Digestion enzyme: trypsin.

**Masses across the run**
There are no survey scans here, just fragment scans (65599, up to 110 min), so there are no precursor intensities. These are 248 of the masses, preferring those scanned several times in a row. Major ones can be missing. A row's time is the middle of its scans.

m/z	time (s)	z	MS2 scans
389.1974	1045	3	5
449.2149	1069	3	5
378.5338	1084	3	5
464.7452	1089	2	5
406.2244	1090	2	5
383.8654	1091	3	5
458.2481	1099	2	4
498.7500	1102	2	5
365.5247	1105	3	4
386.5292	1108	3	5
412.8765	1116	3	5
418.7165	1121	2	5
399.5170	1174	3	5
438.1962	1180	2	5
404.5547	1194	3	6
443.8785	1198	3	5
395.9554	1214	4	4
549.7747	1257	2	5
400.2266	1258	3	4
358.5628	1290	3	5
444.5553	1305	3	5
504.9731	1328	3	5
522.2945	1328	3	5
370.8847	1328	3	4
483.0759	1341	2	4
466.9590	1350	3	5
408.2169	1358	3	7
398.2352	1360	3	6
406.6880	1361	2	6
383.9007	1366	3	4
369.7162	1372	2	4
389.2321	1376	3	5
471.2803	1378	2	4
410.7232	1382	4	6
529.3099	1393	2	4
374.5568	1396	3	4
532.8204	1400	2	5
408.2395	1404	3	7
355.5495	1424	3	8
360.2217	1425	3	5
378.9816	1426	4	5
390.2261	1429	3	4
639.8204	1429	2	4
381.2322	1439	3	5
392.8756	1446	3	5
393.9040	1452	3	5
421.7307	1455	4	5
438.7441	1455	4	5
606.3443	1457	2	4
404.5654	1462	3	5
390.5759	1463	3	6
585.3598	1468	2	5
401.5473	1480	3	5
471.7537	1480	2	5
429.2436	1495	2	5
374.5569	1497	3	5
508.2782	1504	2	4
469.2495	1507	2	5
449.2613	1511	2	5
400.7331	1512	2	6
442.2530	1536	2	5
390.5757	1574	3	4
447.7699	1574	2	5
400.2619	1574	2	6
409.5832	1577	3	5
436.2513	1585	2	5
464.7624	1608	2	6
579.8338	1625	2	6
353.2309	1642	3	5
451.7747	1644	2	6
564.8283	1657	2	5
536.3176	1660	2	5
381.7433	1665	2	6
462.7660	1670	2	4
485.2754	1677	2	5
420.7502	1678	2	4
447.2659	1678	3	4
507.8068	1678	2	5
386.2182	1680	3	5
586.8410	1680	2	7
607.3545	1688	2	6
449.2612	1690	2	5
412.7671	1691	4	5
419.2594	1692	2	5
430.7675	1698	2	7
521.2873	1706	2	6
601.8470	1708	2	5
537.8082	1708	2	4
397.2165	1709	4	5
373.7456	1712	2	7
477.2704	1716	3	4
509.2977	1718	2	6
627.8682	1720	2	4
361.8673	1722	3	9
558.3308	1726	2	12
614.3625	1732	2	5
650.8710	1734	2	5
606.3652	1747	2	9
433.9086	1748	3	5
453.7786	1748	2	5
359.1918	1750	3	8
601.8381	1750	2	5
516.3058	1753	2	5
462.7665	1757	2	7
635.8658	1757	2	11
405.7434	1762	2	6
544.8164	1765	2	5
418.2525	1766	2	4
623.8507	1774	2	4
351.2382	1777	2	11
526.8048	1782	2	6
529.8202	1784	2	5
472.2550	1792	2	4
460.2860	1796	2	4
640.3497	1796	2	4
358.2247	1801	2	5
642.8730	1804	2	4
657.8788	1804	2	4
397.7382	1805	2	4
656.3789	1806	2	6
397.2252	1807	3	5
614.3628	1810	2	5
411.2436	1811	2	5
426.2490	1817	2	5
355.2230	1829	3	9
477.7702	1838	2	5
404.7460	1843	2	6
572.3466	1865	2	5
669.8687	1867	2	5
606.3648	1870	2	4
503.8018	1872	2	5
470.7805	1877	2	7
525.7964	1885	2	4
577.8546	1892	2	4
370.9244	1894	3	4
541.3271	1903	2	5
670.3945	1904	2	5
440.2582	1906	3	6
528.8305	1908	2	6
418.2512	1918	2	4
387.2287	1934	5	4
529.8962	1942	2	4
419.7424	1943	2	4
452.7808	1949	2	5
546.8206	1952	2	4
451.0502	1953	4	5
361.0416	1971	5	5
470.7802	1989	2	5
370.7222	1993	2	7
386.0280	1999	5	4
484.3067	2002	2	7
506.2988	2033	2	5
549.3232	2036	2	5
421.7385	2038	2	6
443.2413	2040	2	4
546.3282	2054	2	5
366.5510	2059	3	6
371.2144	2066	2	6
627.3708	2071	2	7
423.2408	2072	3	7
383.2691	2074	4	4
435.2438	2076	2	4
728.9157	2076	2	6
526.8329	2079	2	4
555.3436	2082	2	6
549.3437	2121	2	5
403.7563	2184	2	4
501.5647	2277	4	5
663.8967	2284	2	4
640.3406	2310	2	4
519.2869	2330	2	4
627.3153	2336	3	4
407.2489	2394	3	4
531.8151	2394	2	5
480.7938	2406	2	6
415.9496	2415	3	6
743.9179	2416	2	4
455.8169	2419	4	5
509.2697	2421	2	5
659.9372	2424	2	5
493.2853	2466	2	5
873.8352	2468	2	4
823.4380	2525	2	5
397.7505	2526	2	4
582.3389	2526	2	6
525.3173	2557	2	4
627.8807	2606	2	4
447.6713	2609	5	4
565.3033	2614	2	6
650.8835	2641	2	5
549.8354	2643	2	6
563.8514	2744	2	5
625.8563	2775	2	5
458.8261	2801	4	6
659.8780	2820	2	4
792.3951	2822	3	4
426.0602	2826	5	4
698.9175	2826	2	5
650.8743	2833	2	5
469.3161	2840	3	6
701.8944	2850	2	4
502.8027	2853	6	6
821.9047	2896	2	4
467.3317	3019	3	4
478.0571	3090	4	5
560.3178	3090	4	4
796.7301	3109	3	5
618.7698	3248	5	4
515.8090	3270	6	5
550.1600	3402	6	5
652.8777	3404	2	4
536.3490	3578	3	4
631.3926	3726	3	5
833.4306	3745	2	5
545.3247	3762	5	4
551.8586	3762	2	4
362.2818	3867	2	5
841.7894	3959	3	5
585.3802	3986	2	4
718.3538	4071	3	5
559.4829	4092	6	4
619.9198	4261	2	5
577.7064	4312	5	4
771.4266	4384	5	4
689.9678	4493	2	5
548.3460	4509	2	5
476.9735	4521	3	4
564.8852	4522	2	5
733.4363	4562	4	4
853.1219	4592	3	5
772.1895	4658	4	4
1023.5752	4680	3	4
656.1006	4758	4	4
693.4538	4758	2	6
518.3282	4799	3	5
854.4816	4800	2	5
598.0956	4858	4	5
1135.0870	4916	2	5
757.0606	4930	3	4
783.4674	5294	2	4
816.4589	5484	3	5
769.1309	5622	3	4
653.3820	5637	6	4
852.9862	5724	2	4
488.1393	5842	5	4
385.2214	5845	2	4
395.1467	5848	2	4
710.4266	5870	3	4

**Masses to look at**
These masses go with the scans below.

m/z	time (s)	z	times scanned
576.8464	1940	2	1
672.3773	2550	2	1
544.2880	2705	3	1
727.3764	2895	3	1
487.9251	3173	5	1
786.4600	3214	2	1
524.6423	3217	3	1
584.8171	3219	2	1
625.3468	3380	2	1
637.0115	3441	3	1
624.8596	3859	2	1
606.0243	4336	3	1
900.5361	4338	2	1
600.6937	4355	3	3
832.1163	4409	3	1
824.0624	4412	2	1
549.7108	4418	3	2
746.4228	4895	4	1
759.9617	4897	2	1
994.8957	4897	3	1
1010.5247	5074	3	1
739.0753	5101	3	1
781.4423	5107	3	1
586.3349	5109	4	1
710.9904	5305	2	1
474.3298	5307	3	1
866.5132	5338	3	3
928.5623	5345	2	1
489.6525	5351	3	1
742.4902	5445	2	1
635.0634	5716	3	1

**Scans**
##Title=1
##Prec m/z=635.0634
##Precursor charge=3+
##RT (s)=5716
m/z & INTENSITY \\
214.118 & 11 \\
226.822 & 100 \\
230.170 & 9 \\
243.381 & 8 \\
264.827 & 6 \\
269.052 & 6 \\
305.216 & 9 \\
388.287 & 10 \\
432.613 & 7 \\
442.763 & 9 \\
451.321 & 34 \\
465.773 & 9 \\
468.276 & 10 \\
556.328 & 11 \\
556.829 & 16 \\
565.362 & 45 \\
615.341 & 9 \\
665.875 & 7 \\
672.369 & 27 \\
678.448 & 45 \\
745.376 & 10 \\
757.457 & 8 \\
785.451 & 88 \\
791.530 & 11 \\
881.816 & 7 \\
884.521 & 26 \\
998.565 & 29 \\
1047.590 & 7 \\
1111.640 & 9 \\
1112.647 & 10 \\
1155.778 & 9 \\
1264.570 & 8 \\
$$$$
Interpreted peaks:
214.118: internal VN
305.216: cleaved tag
451.321: y1
468.276: b1
565.362: y2
615.341: b2
672.369: b3
678.448: y3
757.457: a4
785.451: b4
791.530: y4
884.521: b5
998.565: b6
1111.640: b7
1112.647: b7+i
Rank 1: (+304.21)-YFGLVNLILNK(+304.21) at M+1
Confidence: 0.99

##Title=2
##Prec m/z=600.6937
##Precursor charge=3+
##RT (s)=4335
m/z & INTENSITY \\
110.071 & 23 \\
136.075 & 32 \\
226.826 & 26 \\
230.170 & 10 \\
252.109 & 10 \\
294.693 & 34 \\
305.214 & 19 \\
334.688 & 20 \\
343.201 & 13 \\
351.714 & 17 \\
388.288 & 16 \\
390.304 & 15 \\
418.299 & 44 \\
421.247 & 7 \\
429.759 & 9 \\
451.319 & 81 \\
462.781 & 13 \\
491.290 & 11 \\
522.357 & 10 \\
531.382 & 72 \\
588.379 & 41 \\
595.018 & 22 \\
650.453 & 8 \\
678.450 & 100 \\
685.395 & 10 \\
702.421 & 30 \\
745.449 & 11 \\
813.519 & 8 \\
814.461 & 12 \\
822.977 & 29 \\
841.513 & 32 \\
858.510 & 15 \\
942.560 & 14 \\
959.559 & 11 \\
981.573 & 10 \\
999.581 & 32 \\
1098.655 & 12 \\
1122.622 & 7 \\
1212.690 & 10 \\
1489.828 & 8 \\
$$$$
Interpreted peaks:
110.071: Imm-H
136.075: Imm-Y
252.109: internal NH
294.693: y2^2
305.214: cleaved tag
343.201: y3-17^2
351.714: y3^2
390.304: a1
418.299: b1
421.247: y5-17^2
429.759: y5^2
451.319: y1
531.382: b2
588.379: y2
595.018: precursor-17^3
650.453: a3
678.450: b3
685.395: y3-17
702.421: y3
813.519: a4
841.513: b4
858.510: y5
942.560: b5
959.559: y6
981.573: b6-18
999.581: b6
1098.655: b7
1122.622: y7
1212.690: b8
Rank 1: (+304.21)-ILFYTGVNHK(+304.21)
Confidence: 0.99

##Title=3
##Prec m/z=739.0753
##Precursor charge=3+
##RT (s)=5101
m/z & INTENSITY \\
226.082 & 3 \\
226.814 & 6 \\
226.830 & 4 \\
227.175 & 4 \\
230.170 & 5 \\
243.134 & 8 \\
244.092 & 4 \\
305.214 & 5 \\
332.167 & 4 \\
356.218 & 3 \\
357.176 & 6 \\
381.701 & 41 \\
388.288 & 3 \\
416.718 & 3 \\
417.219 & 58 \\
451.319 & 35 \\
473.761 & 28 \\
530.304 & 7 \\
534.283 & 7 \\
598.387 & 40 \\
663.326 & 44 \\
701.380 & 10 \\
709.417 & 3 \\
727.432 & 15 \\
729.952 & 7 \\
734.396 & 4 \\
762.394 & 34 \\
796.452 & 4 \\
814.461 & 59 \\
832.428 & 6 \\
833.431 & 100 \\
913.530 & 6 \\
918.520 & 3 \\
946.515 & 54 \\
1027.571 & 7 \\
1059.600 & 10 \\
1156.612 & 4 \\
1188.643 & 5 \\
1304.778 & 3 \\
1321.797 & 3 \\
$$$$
Interpreted peaks:
226.082: internal EN-18
227.175: internal LL
243.134: internal LE
244.092: internal EN
305.214: cleaved tag
356.218: internal LLE
357.176: internal LEN
451.319: y1
534.283: b3
598.387: y2
663.326: b4
709.417: y3-18
727.432: y3
734.396: a5
762.394: b5
796.452: y4-18
814.461: y4
833.431: b6
913.530: y5
918.520: a7
946.515: b7
1027.571: y6
1059.600: b8
1156.612: y7
1188.643: b9
Rank 1: (+304.21)-GGDEVALLENVSEFK(+304.21)
Confidence: 0.99

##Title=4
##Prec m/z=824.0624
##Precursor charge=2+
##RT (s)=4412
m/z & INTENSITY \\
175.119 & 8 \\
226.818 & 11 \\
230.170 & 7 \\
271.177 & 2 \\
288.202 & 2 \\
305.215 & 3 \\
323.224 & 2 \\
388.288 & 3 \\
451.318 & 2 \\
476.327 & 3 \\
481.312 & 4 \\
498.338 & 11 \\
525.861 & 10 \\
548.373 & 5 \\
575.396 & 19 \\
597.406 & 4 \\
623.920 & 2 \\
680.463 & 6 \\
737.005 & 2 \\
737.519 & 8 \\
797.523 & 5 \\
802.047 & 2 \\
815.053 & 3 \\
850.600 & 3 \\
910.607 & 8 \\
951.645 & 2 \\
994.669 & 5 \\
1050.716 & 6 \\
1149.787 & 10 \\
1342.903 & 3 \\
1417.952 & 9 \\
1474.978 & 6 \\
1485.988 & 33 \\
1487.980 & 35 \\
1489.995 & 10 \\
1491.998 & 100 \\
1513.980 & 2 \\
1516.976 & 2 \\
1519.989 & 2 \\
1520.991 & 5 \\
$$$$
Interpreted peaks:
175.119: y1
271.177: y2-17
288.202: y2
305.215: cleaved tag
481.312: y4-17
498.338: y4
525.861: b4^2
575.396: b5^2
597.406: y5
623.920: b6^2
680.463: b7^2
737.005: b8^2
737.519: b1
797.523: y7
815.053: precursor-18^2
850.600: b2
910.607: y8
951.645: b3
1050.716: b4
1149.787: b5
1342.903: b7-17
Rank 1: (+304.21)-K(+304.21)ITVVPILR
Confidence: 0.99

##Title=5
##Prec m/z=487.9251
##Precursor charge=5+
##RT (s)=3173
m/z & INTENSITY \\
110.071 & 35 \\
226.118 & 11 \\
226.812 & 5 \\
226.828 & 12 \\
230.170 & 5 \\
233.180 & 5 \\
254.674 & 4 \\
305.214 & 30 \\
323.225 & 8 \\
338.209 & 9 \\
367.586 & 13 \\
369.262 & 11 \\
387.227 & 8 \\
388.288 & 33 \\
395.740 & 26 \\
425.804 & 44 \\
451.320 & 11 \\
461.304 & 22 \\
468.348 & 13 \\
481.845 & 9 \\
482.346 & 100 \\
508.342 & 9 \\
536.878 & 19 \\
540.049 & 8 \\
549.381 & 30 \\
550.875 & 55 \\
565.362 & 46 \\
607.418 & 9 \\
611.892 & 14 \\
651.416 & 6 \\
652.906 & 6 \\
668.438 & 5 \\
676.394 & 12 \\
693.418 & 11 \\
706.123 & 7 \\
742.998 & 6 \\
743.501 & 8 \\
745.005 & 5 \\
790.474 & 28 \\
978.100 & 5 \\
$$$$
Interpreted peaks:
110.071: Imm-H
226.118: internal PQ
254.674: y2^2
305.214: cleaved tag
367.586: b4^3
369.262: b1^2
387.227: y5-17^2
395.740: y5^2
425.804: b2^2
451.320: y1
482.346: b3^2
508.342: y2
549.381: b6^3
550.875: b4^2
565.362: y3
607.418: b5^2
611.892: y6^2
668.438: y7^2
676.394: y4-17
693.418: y4
790.474: y5
Rank 1: (+304.21)-K(+304.21)LIHIK(+304.21)PQGGK(+304.21)
Confidence: 0.99

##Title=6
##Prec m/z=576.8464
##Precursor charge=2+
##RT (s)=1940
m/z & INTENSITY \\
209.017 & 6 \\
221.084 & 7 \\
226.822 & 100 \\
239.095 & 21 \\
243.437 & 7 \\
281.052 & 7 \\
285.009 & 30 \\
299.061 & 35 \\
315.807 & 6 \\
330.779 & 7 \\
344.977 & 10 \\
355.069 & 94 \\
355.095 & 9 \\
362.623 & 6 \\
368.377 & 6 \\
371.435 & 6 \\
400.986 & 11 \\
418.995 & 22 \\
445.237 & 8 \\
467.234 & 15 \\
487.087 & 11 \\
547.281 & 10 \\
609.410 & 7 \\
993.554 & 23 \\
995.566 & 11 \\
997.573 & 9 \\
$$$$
Interpreted peaks: none
Rank 1: no reliable match

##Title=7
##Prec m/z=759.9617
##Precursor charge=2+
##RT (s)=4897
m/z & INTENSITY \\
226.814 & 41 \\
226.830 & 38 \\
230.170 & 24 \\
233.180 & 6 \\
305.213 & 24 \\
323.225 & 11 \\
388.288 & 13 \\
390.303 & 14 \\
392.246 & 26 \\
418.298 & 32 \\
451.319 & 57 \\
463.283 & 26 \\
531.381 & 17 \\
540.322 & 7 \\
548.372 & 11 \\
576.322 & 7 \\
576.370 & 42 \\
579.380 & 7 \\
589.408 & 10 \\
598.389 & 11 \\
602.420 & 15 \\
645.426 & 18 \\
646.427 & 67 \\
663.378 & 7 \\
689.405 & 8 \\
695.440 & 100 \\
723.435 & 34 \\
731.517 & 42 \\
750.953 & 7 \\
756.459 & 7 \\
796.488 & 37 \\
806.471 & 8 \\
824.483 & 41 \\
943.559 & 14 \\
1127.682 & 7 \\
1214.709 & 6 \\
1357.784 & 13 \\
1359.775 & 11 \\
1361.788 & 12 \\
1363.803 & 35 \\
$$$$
Interpreted peaks:
305.213: cleaved tag
392.246: b1
451.319: y1
463.283: b2
548.372: a3
576.370: b3
598.389: y2
695.440: y3
723.435: b4
750.953: precursor-18^2
796.488: y4
806.471: b5-18
824.483: b5
943.559: y5
1127.682: y7
Rank 1: (+304.21)-SALFTPFK(+304.21)
Confidence: 0.99

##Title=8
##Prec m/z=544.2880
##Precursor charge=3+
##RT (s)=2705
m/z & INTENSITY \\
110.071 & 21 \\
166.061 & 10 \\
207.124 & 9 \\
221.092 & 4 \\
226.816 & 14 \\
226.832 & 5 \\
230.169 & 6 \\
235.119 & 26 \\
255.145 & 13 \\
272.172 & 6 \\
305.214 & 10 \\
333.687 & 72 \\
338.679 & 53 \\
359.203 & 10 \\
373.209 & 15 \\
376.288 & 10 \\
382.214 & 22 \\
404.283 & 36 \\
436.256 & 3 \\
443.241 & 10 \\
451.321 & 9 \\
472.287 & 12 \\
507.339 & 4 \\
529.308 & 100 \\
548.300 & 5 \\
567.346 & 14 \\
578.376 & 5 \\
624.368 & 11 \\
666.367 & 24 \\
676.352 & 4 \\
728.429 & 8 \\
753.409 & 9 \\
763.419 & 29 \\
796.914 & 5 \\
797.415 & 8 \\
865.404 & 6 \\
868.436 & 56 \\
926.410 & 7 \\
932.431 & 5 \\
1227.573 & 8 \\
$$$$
Interpreted peaks:
110.071: Imm-H
207.124: internal PH-28
221.092: internal YG
235.119: internal PH
255.145: y2-17
272.172: y2
305.214: cleaved tag
333.687: y6^2
359.203: y3
373.209: y7-18^2
376.288: a1
382.214: y7^2
404.283: b1
472.287: y4
529.308: y5
567.346: b2
624.368: b3
666.367: y6
753.409: b4
763.419: y7
868.436: b5
1227.573: y11
Rank 1: (+304.21)-VYGEDPHGLSPR
Confidence: 0.99

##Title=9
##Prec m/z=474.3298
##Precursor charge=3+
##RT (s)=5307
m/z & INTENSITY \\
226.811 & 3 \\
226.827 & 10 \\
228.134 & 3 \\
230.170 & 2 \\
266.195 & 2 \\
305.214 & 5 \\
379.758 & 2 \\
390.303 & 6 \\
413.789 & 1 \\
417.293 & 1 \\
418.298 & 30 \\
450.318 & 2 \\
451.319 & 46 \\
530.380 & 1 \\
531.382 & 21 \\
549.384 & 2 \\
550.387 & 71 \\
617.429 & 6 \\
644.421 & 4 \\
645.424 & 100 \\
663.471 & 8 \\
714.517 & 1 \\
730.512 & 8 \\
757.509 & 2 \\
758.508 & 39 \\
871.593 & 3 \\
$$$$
Interpreted peaks:
228.134: internal LN
305.214: cleaved tag
390.303: a1
418.298: b1
451.319: y1
531.382: b2
550.387: y2
617.429: a3
645.424: b3
663.471: y3
730.512: a4
758.508: b4
871.593: b5
Rank 1: (+304.21)-ILNLIVK(+304.21)
Confidence: 0.99

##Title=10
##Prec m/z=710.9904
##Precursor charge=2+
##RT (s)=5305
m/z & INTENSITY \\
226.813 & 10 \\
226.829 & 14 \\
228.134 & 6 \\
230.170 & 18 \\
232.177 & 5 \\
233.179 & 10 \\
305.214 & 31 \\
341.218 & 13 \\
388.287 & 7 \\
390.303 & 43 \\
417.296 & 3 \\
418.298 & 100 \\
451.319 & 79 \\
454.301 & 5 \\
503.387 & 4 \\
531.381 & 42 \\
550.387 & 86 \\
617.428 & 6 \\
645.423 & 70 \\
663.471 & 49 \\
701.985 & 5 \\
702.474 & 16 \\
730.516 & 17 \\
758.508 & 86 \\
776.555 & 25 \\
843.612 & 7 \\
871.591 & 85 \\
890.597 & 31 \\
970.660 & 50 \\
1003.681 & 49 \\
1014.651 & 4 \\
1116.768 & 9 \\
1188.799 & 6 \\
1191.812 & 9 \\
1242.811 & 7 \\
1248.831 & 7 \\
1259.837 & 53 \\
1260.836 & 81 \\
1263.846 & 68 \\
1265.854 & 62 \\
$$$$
The same neutral mass as scan 9, in a different charge state and at about the same time. The peaks in common include scan 9's b1, b2, b3, b4, b5, y1, y2 and y3.
Interpreted peaks:
228.134: internal LN
305.214: cleaved tag
341.218: internal LNL
390.303: a1
418.298: b1
451.319: y1
454.301: internal LNLI
503.387: a2
531.381: b2
550.387: y2
617.428: a3
645.423: b3
663.471: y3
701.985: precursor-18^2
702.474: precursor-17^2
730.516: a4
758.508: b4
776.555: y4
871.591: b5
890.597: y5
970.660: b6
1003.681: y6
Rank 1: (+304.21)-ILNLIVK(+304.21)
Confidence: 0.99

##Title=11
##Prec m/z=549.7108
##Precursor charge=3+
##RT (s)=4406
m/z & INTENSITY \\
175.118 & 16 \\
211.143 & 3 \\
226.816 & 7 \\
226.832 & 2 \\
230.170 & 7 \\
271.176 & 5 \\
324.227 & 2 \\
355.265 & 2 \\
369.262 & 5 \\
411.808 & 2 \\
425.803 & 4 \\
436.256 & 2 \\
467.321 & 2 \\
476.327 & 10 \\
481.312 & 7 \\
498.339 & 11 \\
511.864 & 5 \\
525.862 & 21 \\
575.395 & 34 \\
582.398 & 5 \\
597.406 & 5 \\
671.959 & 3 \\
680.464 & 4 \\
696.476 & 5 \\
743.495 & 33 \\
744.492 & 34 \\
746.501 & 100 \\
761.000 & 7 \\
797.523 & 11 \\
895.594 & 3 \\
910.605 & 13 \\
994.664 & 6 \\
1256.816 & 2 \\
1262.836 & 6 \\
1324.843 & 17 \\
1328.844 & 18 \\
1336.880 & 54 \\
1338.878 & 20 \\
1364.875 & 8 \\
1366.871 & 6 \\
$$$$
The same neutral mass as scan 4, at another charge and at about the same time. The peaks in common include scan 4's b4^2, b5^2, b7^2, y1, y4, y5, y7 and y8.
Interpreted peaks:
175.118: y1
271.176: y2-17
324.227: internal PIL
369.262: b1^2
425.803: b2^2
467.321: b3-18^2
476.327: b3^2
481.312: y4-17
498.339: y4
525.862: b4^2
575.395: b5^2
597.406: y5
680.464: b7^2
696.476: y6
797.523: y7
910.605: y8
Rank 1: (+304.21)-K(+304.21)ITVVPILR
Confidence: 0.99

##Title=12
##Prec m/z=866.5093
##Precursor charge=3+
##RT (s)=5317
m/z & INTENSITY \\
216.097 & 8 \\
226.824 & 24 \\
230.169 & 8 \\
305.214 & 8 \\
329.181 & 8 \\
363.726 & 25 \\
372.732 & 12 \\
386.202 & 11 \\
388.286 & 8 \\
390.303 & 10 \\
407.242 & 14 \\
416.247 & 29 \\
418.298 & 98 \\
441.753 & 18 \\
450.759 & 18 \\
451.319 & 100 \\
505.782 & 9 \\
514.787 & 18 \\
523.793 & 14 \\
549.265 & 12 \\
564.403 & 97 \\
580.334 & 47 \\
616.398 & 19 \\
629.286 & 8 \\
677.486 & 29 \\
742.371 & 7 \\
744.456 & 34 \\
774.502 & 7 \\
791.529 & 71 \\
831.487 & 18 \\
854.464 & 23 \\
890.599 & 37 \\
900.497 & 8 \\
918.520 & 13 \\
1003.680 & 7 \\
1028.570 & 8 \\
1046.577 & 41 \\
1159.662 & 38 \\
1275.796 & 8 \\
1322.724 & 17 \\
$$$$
Interpreted peaks:
216.097: internal QS
305.214: cleaved tag
329.181: internal SQL
386.202: internal GTNL
390.303: a1
418.298: b1
451.319: y1
564.403: y2
616.398: b3
629.286: internal PTQSSQ
677.486: y3
744.456: b4
774.502: y4-17
791.529: y4
831.487: b5
890.599: y5
918.520: b6
1003.680: y6
1028.570: b7-18
1046.577: b7
1159.662: b8
1275.796: y9
1322.724: b9
Rank 1: (+304.21)-LPTQSSQLYGTNLVNLLK(+304.21)
Confidence: 0.99

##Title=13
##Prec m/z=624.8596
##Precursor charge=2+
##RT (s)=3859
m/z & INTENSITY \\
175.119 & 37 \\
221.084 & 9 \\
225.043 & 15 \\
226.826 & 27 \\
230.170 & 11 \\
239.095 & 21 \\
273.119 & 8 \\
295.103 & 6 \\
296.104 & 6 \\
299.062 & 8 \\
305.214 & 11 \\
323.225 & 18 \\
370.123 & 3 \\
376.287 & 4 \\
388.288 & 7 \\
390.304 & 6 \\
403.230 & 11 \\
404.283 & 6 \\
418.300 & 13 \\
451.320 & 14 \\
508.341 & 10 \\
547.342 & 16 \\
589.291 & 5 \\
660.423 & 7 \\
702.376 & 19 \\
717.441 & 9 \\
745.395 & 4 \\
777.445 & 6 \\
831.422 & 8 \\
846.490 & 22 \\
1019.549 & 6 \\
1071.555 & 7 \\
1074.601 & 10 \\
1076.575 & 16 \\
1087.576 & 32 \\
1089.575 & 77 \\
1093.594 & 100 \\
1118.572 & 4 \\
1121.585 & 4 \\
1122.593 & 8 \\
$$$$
Interpreted peaks:
175.119: y1
273.119: y2-17
305.214: cleaved tag
390.304: a1
403.230: y3
418.300: b1
547.342: b2
589.291: y5
660.423: b3
702.376: y6
717.441: b4
831.422: y7
846.490: b5
1074.601: b7
Rank 1: (+304.21)-IELGEIDR
Confidence: 0.99

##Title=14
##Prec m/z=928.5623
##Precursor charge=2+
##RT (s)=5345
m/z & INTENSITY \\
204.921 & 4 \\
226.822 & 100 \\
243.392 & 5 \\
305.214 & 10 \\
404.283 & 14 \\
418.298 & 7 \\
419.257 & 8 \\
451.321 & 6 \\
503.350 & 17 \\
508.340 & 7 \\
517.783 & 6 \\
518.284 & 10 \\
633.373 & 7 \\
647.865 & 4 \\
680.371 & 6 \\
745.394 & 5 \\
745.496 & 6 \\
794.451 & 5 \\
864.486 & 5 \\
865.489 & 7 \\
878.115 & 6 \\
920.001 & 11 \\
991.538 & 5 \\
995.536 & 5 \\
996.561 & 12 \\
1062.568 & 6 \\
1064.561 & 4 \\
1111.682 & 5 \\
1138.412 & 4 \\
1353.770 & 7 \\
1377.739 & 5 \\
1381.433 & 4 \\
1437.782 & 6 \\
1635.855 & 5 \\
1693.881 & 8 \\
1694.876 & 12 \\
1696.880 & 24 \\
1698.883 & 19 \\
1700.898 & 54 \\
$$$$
Interpreted peaks:
305.214: cleaved tag
404.283: b1
451.321: y1
503.350: b2
508.340: y2
996.561: y6
1353.770: y9
Rank 1: (+304.21)-VVPLFPIYDGK(+304.21)
Confidence: 0.90

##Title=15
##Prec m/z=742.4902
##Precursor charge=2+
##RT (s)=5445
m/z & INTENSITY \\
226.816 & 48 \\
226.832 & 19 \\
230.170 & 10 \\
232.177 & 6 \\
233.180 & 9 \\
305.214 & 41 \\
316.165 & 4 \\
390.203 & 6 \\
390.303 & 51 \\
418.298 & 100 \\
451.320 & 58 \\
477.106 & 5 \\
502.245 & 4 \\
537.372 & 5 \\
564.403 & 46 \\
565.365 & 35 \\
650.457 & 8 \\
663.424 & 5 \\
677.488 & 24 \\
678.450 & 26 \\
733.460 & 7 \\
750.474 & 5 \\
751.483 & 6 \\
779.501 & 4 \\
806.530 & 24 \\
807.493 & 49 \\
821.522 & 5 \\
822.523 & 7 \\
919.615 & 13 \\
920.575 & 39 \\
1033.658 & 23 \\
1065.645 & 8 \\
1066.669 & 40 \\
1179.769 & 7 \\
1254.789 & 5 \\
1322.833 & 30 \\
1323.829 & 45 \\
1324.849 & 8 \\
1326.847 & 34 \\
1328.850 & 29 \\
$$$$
Interpreted peaks:
305.214: cleaved tag
390.203: internal FIE
390.303: a1
418.298: b1
451.320: y1
537.372: a2
564.403: y2
565.365: b2
650.457: a3
677.488: y3
678.450: b3
779.501: a4
806.530: y4
807.493: b4
919.615: y5
920.575: b5
1033.658: b6
Rank 1: (+304.21)-IFIEILK(+304.21)
Confidence: 0.99

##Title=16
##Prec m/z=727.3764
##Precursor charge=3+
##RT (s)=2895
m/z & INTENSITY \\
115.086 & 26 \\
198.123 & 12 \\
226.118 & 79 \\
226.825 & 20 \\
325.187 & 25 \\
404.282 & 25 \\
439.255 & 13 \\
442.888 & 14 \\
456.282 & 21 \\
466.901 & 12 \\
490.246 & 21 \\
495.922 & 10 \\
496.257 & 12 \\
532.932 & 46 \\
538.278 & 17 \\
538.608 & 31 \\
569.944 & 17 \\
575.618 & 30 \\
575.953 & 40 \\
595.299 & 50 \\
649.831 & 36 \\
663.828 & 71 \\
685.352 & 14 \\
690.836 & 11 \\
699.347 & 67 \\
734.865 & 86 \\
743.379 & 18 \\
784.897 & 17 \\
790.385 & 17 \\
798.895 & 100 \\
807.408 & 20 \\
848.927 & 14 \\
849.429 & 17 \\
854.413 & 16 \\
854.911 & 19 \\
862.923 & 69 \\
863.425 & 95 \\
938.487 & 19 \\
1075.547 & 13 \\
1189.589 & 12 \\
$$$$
Interpreted peaks:
198.123: internal QP-28
226.118: internal QP
325.187: internal PQV
404.282: b1
439.255: y4-17
456.282: y4
538.278: b7^2
595.299: b8^2
663.828: b9^2
690.836: b10-17^2
699.347: b10^2
734.865: b11^2
790.385: b12-17^2
798.895: b12^2
854.413: b13-17^2
854.911: b13-17^2+i
862.923: b13^2
863.425: b13^2+i
938.487: b6
1075.547: b7
1189.589: b8
Rank 1: (+304.21)-VYAGNEHNHAAQQPQVL
Confidence: 0.99

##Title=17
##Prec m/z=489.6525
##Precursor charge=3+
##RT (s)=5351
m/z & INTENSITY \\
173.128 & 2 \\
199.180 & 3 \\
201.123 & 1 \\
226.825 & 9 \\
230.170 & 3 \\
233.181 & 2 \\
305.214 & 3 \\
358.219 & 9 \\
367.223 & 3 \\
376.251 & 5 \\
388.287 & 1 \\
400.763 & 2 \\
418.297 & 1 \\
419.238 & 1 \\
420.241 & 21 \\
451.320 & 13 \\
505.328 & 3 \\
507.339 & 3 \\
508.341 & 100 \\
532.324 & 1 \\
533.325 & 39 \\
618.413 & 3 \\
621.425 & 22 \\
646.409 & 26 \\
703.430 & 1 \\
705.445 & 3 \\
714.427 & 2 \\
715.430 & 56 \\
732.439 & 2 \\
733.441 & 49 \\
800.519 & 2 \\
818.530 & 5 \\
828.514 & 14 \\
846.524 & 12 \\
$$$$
Interpreted peaks:
173.128: internal LS-28
201.123: internal LS
305.214: cleaved tag
420.241: b1
451.320: y1
505.328: a2
508.341: y2
533.325: b2
618.413: a3
621.425: y3
646.409: b3
705.445: a4
715.430: b4-18
733.441: b4
818.530: a5
828.514: b5-18
846.524: b5
Rank 1: (+304.21)-DLLSLIGK(+304.21)
Confidence: 0.99

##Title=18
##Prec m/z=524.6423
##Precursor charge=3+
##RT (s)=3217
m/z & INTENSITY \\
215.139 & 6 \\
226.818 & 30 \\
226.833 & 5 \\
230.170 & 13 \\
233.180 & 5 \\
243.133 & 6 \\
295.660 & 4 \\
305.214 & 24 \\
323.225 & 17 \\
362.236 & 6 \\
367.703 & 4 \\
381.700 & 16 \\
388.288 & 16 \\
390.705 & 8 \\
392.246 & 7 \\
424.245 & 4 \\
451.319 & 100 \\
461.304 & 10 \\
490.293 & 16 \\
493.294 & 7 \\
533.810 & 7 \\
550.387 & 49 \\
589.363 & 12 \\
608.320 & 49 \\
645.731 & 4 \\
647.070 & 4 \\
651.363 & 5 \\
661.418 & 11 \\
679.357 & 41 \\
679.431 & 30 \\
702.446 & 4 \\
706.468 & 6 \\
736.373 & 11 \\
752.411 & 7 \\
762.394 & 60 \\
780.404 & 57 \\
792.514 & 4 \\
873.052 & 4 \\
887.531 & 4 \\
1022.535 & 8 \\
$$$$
Interpreted peaks:
215.139: internal TL
243.133: internal LE
305.214: cleaved tag
392.246: b1
451.319: y1
493.294: b2
550.387: y2
608.320: b3
651.363: a4
661.418: y3-18
679.357: b4
679.431: y3
752.411: a5
762.394: b5-18
780.404: b5
792.514: y4
1022.535: b7
Rank 1: (+304.21)-STDATLEVK(+304.21)
Confidence: 0.65
Alternative assignments: (+304.21)-STDATIEVK(+304.21), probability 0.35
Leucine and isoleucine cannot be told apart here.

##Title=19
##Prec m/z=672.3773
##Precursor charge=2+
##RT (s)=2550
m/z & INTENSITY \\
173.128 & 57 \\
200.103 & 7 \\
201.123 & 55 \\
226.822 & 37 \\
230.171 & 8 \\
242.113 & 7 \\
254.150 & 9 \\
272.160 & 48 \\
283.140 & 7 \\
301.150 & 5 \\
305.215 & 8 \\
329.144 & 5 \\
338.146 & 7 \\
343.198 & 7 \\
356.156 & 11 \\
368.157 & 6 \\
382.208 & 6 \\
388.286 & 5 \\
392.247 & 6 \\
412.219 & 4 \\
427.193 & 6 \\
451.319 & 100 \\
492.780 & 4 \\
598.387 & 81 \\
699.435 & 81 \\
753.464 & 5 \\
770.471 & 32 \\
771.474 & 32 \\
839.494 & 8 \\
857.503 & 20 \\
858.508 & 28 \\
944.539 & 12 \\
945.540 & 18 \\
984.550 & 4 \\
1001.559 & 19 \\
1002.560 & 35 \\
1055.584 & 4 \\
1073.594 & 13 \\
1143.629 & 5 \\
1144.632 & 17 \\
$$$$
Interpreted peaks:
173.128: a2
200.103: internal AAG
201.123: b2
254.150: b3-18
272.160: b3
305.215: cleaved tag
343.198: b4
382.208: b5-18
451.319: y1
598.387: y2
699.435: y3
770.471: y4
839.494: y5-18
857.503: y5
944.539: y6
1001.559: y7
1143.629: y9
Rank 1: TVAAGSSATFK(+304.21)
Confidence: 0.99

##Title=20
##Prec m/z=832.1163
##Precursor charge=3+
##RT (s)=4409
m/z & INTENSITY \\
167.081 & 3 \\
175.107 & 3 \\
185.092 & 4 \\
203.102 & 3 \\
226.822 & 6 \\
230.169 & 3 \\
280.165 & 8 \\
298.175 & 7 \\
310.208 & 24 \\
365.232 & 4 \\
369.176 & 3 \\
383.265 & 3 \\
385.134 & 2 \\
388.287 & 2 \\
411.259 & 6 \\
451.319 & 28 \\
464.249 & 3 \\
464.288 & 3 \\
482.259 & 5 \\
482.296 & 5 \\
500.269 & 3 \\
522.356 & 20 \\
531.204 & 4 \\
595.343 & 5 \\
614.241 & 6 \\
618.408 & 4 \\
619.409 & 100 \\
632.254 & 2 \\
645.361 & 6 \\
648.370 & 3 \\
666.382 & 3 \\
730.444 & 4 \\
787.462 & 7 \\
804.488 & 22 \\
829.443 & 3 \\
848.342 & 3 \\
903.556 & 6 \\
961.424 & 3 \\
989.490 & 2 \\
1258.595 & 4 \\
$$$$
Interpreted peaks:
175.107: a2
185.092: b2-18
203.102: b2
280.165: internal PSI-18
298.175: internal PSI
310.208: y3^2
369.176: b4-18
411.259: internal PSII
451.319: y1
482.259: b5-18
482.296: internal PSIIA
500.269: b5
522.356: y2
595.343: b6-18
619.409: y3
645.361: internal PSIIAY
666.382: b7-18
730.444: y4-17
787.462: y5-17
804.488: y5
829.443: b8-18
903.556: y6
Rank 1: TTPSIIAYTQDGETLVGQPAK(+304.21)
Confidence: 0.90

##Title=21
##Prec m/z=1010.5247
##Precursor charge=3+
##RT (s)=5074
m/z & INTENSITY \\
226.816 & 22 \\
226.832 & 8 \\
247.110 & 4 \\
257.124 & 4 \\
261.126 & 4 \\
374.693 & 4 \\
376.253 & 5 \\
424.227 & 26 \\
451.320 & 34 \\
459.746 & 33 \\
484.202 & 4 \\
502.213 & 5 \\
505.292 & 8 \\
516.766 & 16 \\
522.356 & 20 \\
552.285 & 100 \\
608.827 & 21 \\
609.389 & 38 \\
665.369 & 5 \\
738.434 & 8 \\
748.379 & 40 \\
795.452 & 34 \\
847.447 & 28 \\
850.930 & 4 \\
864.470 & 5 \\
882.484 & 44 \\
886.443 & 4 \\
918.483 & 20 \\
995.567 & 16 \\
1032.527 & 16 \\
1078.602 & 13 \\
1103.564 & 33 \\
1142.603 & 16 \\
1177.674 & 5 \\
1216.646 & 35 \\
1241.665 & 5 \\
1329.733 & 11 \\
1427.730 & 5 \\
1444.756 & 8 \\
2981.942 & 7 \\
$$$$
Interpreted peaks:
247.110: internal VM(+15.99)
257.124: internal ANA
261.126: internal M(+15.99)L
376.253: b1
451.320: y1
505.292: b2
522.356: y2
609.389: y3
738.434: y4
748.379: b5
795.452: y5
847.447: b6
864.470: y6-18
882.484: y6
918.483: b7
995.567: y7
1032.527: b8
1078.602: y8-64
1103.564: b9
1142.603: y8
1177.674: y9-64
1216.646: b10
1241.665: y9
1329.733: b11
1427.730: y11
1444.756: b12
Rank 1: (+304.21)-AEAGDVANAILDGTDAVM(+15.99)LSGESAK(+304.21)
Confidence: 0.99

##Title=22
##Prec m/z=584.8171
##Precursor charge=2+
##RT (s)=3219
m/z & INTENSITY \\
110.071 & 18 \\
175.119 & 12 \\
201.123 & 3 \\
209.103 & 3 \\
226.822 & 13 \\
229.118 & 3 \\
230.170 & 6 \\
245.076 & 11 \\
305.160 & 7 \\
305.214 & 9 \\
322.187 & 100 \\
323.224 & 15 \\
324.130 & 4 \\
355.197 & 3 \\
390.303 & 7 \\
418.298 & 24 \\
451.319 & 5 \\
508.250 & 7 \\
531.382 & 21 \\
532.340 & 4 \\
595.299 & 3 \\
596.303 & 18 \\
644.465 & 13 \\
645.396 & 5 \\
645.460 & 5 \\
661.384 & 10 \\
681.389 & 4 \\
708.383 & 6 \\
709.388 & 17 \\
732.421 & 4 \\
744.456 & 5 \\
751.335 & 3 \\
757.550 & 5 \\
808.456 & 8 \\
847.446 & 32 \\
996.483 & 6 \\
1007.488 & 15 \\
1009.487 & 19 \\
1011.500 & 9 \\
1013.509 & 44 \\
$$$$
Interpreted peaks:
175.119: y1
305.160: y2-17
305.214: cleaved tag
322.187: y2
390.303: a1
418.298: b1
508.250: y4
532.340: b2
661.384: b3
732.421: b4
751.335: y6
847.446: b5
Rank 1: (+304.21)-LNEADFR
Confidence: 0.99

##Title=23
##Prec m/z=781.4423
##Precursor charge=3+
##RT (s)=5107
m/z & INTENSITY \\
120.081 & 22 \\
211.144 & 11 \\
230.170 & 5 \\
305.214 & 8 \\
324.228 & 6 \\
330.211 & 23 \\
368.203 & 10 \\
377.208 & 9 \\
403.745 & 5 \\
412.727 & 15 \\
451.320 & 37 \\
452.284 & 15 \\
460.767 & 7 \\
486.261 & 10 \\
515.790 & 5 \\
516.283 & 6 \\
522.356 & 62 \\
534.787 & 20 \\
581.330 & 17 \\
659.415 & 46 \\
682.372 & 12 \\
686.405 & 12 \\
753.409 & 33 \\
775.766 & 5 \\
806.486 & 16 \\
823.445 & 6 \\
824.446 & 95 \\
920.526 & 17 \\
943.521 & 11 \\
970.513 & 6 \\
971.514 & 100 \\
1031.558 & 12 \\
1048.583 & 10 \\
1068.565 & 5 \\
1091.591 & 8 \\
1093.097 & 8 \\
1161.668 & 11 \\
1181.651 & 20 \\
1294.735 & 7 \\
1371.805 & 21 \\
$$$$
Interpreted peaks:
120.081: Imm-F
211.144: internal PI
305.214: cleaved tag
324.228: internal PII
330.211: y3^2
403.745: y4^2
451.320: y1
452.284: b1
460.767: y5^2
516.283: y6-17^2
522.356: y2
581.330: b2
659.415: y3
682.372: b3
686.405: y9^2
753.409: b4
775.766: precursor-17^3
806.486: y4
824.446: b5
920.526: y5
943.521: a6
971.514: b6
1031.558: y6-17
1048.583: y6
1068.565: b7
1161.668: y7
1181.651: b8
1294.735: b9
1371.805: y9
Rank 1: (+304.21)-FETAAFPIIQNFHAK(+304.21)
Confidence: 0.99

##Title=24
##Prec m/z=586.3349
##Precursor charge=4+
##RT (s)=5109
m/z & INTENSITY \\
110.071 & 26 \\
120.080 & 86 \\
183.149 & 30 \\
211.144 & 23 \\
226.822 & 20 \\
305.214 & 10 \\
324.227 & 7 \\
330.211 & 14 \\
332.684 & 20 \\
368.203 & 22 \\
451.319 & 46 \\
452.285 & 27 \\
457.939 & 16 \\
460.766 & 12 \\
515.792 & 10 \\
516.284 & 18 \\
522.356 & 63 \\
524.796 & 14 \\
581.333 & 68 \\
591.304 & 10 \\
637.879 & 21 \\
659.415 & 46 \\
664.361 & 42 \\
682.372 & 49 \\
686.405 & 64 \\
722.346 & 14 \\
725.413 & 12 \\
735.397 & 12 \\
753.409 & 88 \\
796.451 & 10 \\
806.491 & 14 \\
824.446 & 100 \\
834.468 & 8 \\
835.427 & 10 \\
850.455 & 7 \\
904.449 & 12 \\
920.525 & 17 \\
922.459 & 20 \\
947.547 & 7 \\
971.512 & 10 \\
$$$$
The same neutral mass as scan 23, in a different charge state and at about the same time. Shared peaks include scan 23's b6, y1, y2, y3, y3^2, y5, y5^2 and y9^2.
Interpreted peaks:
110.071: Imm-H
120.080: Imm-F
183.149: internal PI-28
211.144: internal PI
305.214: cleaved tag
324.227: internal PII
330.211: y3^2
451.319: y1
452.285: b1
457.939: y9^3
460.766: y5^2
516.284: y6-17^2
522.356: y2
524.796: y6^2
637.879: y8^2
659.415: y3
664.361: b3-18
682.372: b3
686.405: y9^2
725.413: a4
735.397: b4-18
753.409: b4
796.451: a5
824.446: b5
920.525: y5
971.512: b6
Rank 1: (+304.21)-FETAAFPIIQNFHAK(+304.21)
Confidence: 0.99

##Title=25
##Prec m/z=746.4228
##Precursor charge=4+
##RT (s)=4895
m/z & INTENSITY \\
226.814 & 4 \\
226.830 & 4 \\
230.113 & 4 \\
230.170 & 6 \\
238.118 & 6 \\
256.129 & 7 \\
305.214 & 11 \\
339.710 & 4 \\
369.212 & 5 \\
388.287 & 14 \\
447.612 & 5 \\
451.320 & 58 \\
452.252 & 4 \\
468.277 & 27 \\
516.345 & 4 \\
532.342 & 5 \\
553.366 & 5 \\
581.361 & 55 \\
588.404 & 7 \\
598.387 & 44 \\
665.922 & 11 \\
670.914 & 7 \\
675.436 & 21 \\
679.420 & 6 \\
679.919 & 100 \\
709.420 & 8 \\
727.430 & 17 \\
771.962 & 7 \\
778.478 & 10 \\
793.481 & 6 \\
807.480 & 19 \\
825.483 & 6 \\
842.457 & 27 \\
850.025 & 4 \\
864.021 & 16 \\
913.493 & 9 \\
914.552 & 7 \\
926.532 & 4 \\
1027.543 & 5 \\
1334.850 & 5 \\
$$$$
Interpreted peaks:
230.113: internal TQ
238.118: internal PSA-18
256.129: internal PSA
305.214: cleaved tag
369.212: internal PSAL
451.320: y1
468.277: b1
553.366: a2
581.361: b2
598.387: y2
670.914: b6-18^2
679.919: b6^2
709.420: y3-18
727.430: y3
771.962: b8^2
778.478: internal PFTK(+304.21)
807.480: b9^2
825.483: b4
842.457: y4
864.021: b10^2
913.493: y5
914.552: b11^2
926.532: b5
1027.543: y6
Rank 1: (+304.21)-YIPFTK(+304.21)PSALTQNADEFK(+304.21)
Confidence: 0.99

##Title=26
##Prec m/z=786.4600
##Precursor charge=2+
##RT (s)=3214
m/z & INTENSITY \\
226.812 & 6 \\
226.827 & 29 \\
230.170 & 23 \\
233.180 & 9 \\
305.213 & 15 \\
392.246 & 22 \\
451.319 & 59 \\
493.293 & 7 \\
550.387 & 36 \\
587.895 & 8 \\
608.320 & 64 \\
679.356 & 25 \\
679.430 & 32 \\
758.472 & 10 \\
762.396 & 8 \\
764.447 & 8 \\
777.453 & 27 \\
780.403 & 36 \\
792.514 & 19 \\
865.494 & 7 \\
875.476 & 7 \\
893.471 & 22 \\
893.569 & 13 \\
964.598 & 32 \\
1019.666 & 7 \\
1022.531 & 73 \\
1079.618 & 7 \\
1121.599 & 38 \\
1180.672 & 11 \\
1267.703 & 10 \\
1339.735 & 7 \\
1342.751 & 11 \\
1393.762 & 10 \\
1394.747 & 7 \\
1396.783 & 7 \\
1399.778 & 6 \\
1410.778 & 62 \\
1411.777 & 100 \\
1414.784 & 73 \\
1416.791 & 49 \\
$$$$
Interpreted peaks:
305.213: cleaved tag
392.246: b1
451.319: y1
493.293: b2
550.387: y2
608.320: b3
679.356: b4
679.430: y3
762.396: b5-18
777.453: precursor-18^2
780.403: b5
792.514: y4
875.476: b6-18
893.569: y5
964.598: y6
1022.531: b7
1079.618: y7
1121.599: b8
1180.672: y8
Rank 1: (+304.21)-STDATLEVK(+304.21)
Confidence: 0.65
Alternative assignments: (+304.21)-STDATIEVK(+304.21), probability 0.35
Leucine and isoleucine cannot be told apart here.

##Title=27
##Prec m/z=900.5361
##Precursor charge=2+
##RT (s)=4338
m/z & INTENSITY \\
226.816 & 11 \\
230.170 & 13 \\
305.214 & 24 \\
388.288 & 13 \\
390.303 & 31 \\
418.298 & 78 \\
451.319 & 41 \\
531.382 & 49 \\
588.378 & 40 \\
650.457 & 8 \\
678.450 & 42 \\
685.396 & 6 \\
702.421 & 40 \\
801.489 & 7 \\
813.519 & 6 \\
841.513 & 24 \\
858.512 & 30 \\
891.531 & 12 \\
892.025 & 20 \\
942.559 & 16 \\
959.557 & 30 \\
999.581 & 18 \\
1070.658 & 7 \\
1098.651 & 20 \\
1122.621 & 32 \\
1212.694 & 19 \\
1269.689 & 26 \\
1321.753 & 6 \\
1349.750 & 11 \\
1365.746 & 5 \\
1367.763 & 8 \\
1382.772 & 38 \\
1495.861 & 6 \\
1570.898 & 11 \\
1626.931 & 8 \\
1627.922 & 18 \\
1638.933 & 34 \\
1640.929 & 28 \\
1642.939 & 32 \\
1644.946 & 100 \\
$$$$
The same neutral mass as scan 2, in a different charge state and at about the same time. Shared peaks include scan 2's b7, b8, y1, y2, y3, y5, y6 and y7.
Interpreted peaks:
305.214: cleaved tag
390.303: a1
418.298: b1
451.319: y1
531.382: b2
588.378: y2
650.457: a3
678.450: b3
685.396: y3-17
702.421: y3
801.489: y4
813.519: a4
841.513: b4
858.512: y5
891.531: precursor-18^2
892.025: precursor-17^2
942.559: b5
959.557: y6
999.581: b6
1070.658: a7
1098.651: b7
1122.621: y7
1212.694: b8
1269.689: y8
1321.753: a9
1349.750: b9
1365.746: y9-17
1382.772: y9
Rank 1: (+304.21)-ILFYTGVNHK(+304.21)
Confidence: 0.99

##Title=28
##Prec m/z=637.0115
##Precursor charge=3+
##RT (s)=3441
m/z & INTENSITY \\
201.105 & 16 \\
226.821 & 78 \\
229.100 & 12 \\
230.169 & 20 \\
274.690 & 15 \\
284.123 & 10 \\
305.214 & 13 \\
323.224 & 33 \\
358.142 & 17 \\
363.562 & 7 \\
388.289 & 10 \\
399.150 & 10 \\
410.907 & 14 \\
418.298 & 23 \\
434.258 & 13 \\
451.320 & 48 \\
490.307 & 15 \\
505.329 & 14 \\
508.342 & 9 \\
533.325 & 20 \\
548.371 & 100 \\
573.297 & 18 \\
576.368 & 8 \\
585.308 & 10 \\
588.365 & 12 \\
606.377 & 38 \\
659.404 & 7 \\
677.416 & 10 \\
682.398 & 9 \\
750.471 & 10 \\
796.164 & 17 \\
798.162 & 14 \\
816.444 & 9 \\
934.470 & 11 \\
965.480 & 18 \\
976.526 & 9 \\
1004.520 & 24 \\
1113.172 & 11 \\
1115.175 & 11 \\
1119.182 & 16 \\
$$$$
Interpreted peaks:
274.690: y2^2
284.123: internal GEP
305.214: cleaved tag
358.142: internal EPM
399.150: internal PN(+0.98)GE
418.298: b1
451.320: y1
505.329: b2
548.371: y2
588.365: b3-18
606.377: b3
659.404: y3-18
677.416: y3
976.526: a7
1004.520: b7
Rank 1: (+304.21)-ISTPN(+0.98)GEPMEPK(+304.21)
Confidence: 0.90

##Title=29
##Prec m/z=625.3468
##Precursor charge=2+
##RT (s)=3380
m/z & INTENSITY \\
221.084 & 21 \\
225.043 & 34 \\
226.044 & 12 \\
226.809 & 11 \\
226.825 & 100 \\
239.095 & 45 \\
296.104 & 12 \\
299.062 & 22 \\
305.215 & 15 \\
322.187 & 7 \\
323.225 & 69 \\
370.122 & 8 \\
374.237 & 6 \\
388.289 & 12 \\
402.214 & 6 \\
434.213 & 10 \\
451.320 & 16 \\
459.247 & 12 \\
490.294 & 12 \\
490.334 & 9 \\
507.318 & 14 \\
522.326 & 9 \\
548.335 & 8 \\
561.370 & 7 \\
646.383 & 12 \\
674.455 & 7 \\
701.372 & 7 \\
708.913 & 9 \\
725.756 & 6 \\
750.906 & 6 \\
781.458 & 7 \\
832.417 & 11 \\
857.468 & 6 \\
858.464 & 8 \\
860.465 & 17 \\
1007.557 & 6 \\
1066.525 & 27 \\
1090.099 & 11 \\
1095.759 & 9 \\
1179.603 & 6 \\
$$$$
Interpreted peaks: none
Rank 1: unassigned

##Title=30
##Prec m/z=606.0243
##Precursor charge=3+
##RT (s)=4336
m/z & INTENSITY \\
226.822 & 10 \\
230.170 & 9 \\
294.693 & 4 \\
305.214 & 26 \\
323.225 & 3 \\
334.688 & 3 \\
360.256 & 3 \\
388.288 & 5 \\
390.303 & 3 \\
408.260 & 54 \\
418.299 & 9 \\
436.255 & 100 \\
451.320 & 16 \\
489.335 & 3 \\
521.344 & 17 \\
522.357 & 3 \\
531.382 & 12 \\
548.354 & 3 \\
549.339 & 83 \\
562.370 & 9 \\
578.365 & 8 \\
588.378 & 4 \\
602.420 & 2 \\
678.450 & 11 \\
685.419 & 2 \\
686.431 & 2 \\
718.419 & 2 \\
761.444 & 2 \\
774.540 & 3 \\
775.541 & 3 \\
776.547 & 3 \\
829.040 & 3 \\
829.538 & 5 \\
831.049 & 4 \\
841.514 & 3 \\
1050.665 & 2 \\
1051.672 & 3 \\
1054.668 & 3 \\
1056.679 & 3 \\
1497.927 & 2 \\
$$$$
Interpreted peaks: none
Rank 1: not identified

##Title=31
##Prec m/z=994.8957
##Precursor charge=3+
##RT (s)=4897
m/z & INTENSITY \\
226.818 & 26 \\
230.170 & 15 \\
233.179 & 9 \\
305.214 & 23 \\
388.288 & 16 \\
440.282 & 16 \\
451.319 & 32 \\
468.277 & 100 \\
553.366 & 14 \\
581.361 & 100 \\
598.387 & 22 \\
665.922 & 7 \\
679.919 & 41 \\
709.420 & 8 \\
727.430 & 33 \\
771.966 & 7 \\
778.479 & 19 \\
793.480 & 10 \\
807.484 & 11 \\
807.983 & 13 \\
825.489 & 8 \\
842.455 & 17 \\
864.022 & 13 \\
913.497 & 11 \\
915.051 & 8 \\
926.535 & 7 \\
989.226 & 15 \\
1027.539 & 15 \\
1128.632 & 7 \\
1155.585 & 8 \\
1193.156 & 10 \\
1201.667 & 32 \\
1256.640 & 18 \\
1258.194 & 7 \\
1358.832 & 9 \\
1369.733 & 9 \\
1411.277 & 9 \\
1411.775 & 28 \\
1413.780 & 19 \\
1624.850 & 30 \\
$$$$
The same neutral mass as scan 25, at another charge and at about the same time. Recurring here: scan 25's b9^2, b10^2, y1, y2, y3, y4, y5 and y6.
Interpreted peaks:
305.214: cleaved tag
440.282: a1
451.319: y1
468.277: b1
553.366: a2
581.361: b2
598.387: y2
679.919: b6^2
709.420: y3-18
727.430: y3
771.966: b8^2
778.479: internal PFTK(+304.21)
807.484: b9^2
807.983: b9^2+i
825.489: b4
842.455: y4
864.022: b10^2
913.497: y5
926.535: b5
989.226: precursor-17^3
1027.539: y6
1128.632: b15^2
1155.585: y7
1193.156: b16^2
1201.667: y16^2
1256.640: y8
1258.194: y17^2
1358.832: b6
1369.733: y9
1624.850: y12
Rank 1: (+304.21)-YIPFTK(+304.21)PSALTQNADEFK(+304.21)
Confidence: 0.99

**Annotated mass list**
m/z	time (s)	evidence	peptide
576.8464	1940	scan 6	unknown
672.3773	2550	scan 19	TVAAGSSATFK(+304.21)
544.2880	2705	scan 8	(+304.21)-VYGEDPHGLSPR
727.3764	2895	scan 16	(+304.21)-VYAGNEHNHAAQQPQVL
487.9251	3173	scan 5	(+304.21)-K(+304.21)LIHIK(+304.21)PQGGK(+304.21)
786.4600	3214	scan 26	(+304.21)-STDATLEVK(+304.21) (I or L uncertain)
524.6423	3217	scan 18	(+304.21)-STDATLEVK(+304.21) (I or L uncertain)
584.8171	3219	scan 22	(+304.21)-LNEADFR
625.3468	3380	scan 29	unknown
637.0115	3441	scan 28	(+304.21)-ISTPN(+0.98)GEPMEPK(+304.21)
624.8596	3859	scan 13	(+304.21)-IELGEIDR
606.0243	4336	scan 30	unknown
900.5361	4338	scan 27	(+304.21)-ILFYTGVNHK(+304.21)
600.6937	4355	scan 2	(+304.21)-ILFYTGVNHK(+304.21)
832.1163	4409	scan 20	TTPSIIAYTQDGETLVGQPAK(+304.21)
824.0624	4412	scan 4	(+304.21)-K(+304.21)ITVVPILR
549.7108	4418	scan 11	(+304.21)-K(+304.21)ITVVPILR
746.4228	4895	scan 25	(+304.21)-YIPFTK(+304.21)PSALTQNADEFK(+304.21)
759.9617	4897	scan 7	(+304.21)-SALFTPFK(+304.21)
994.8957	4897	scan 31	(+304.21)-YIPFTK(+304.21)PSALTQNADEFK(+304.21)
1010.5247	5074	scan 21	(+304.21)-AEAGDVANAILDGTDAVM(+15.99)LSGESAK(+304.21)
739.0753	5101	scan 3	(+304.21)-GGDEVALLENVSEFK(+304.21)
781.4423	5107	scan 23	(+304.21)-FETAAFPIIQNFHAK(+304.21)
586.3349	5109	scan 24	(+304.21)-FETAAFPIIQNFHAK(+304.21)
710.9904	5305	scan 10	(+304.21)-ILNLIVK(+304.21)
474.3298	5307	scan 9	(+304.21)-ILNLIVK(+304.21)
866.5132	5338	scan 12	(+304.21)-LPTQSSQLYGTNLVNLLK(+304.21)
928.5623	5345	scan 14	(+304.21)-VVPLFPIYDGK(+304.21)
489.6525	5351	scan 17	(+304.21)-DLLSLIGK(+304.21)
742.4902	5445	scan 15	(+304.21)-IFIEILK(+304.21)
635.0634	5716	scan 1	(+304.21)-YFGLVNLILNK(+304.21) at M+1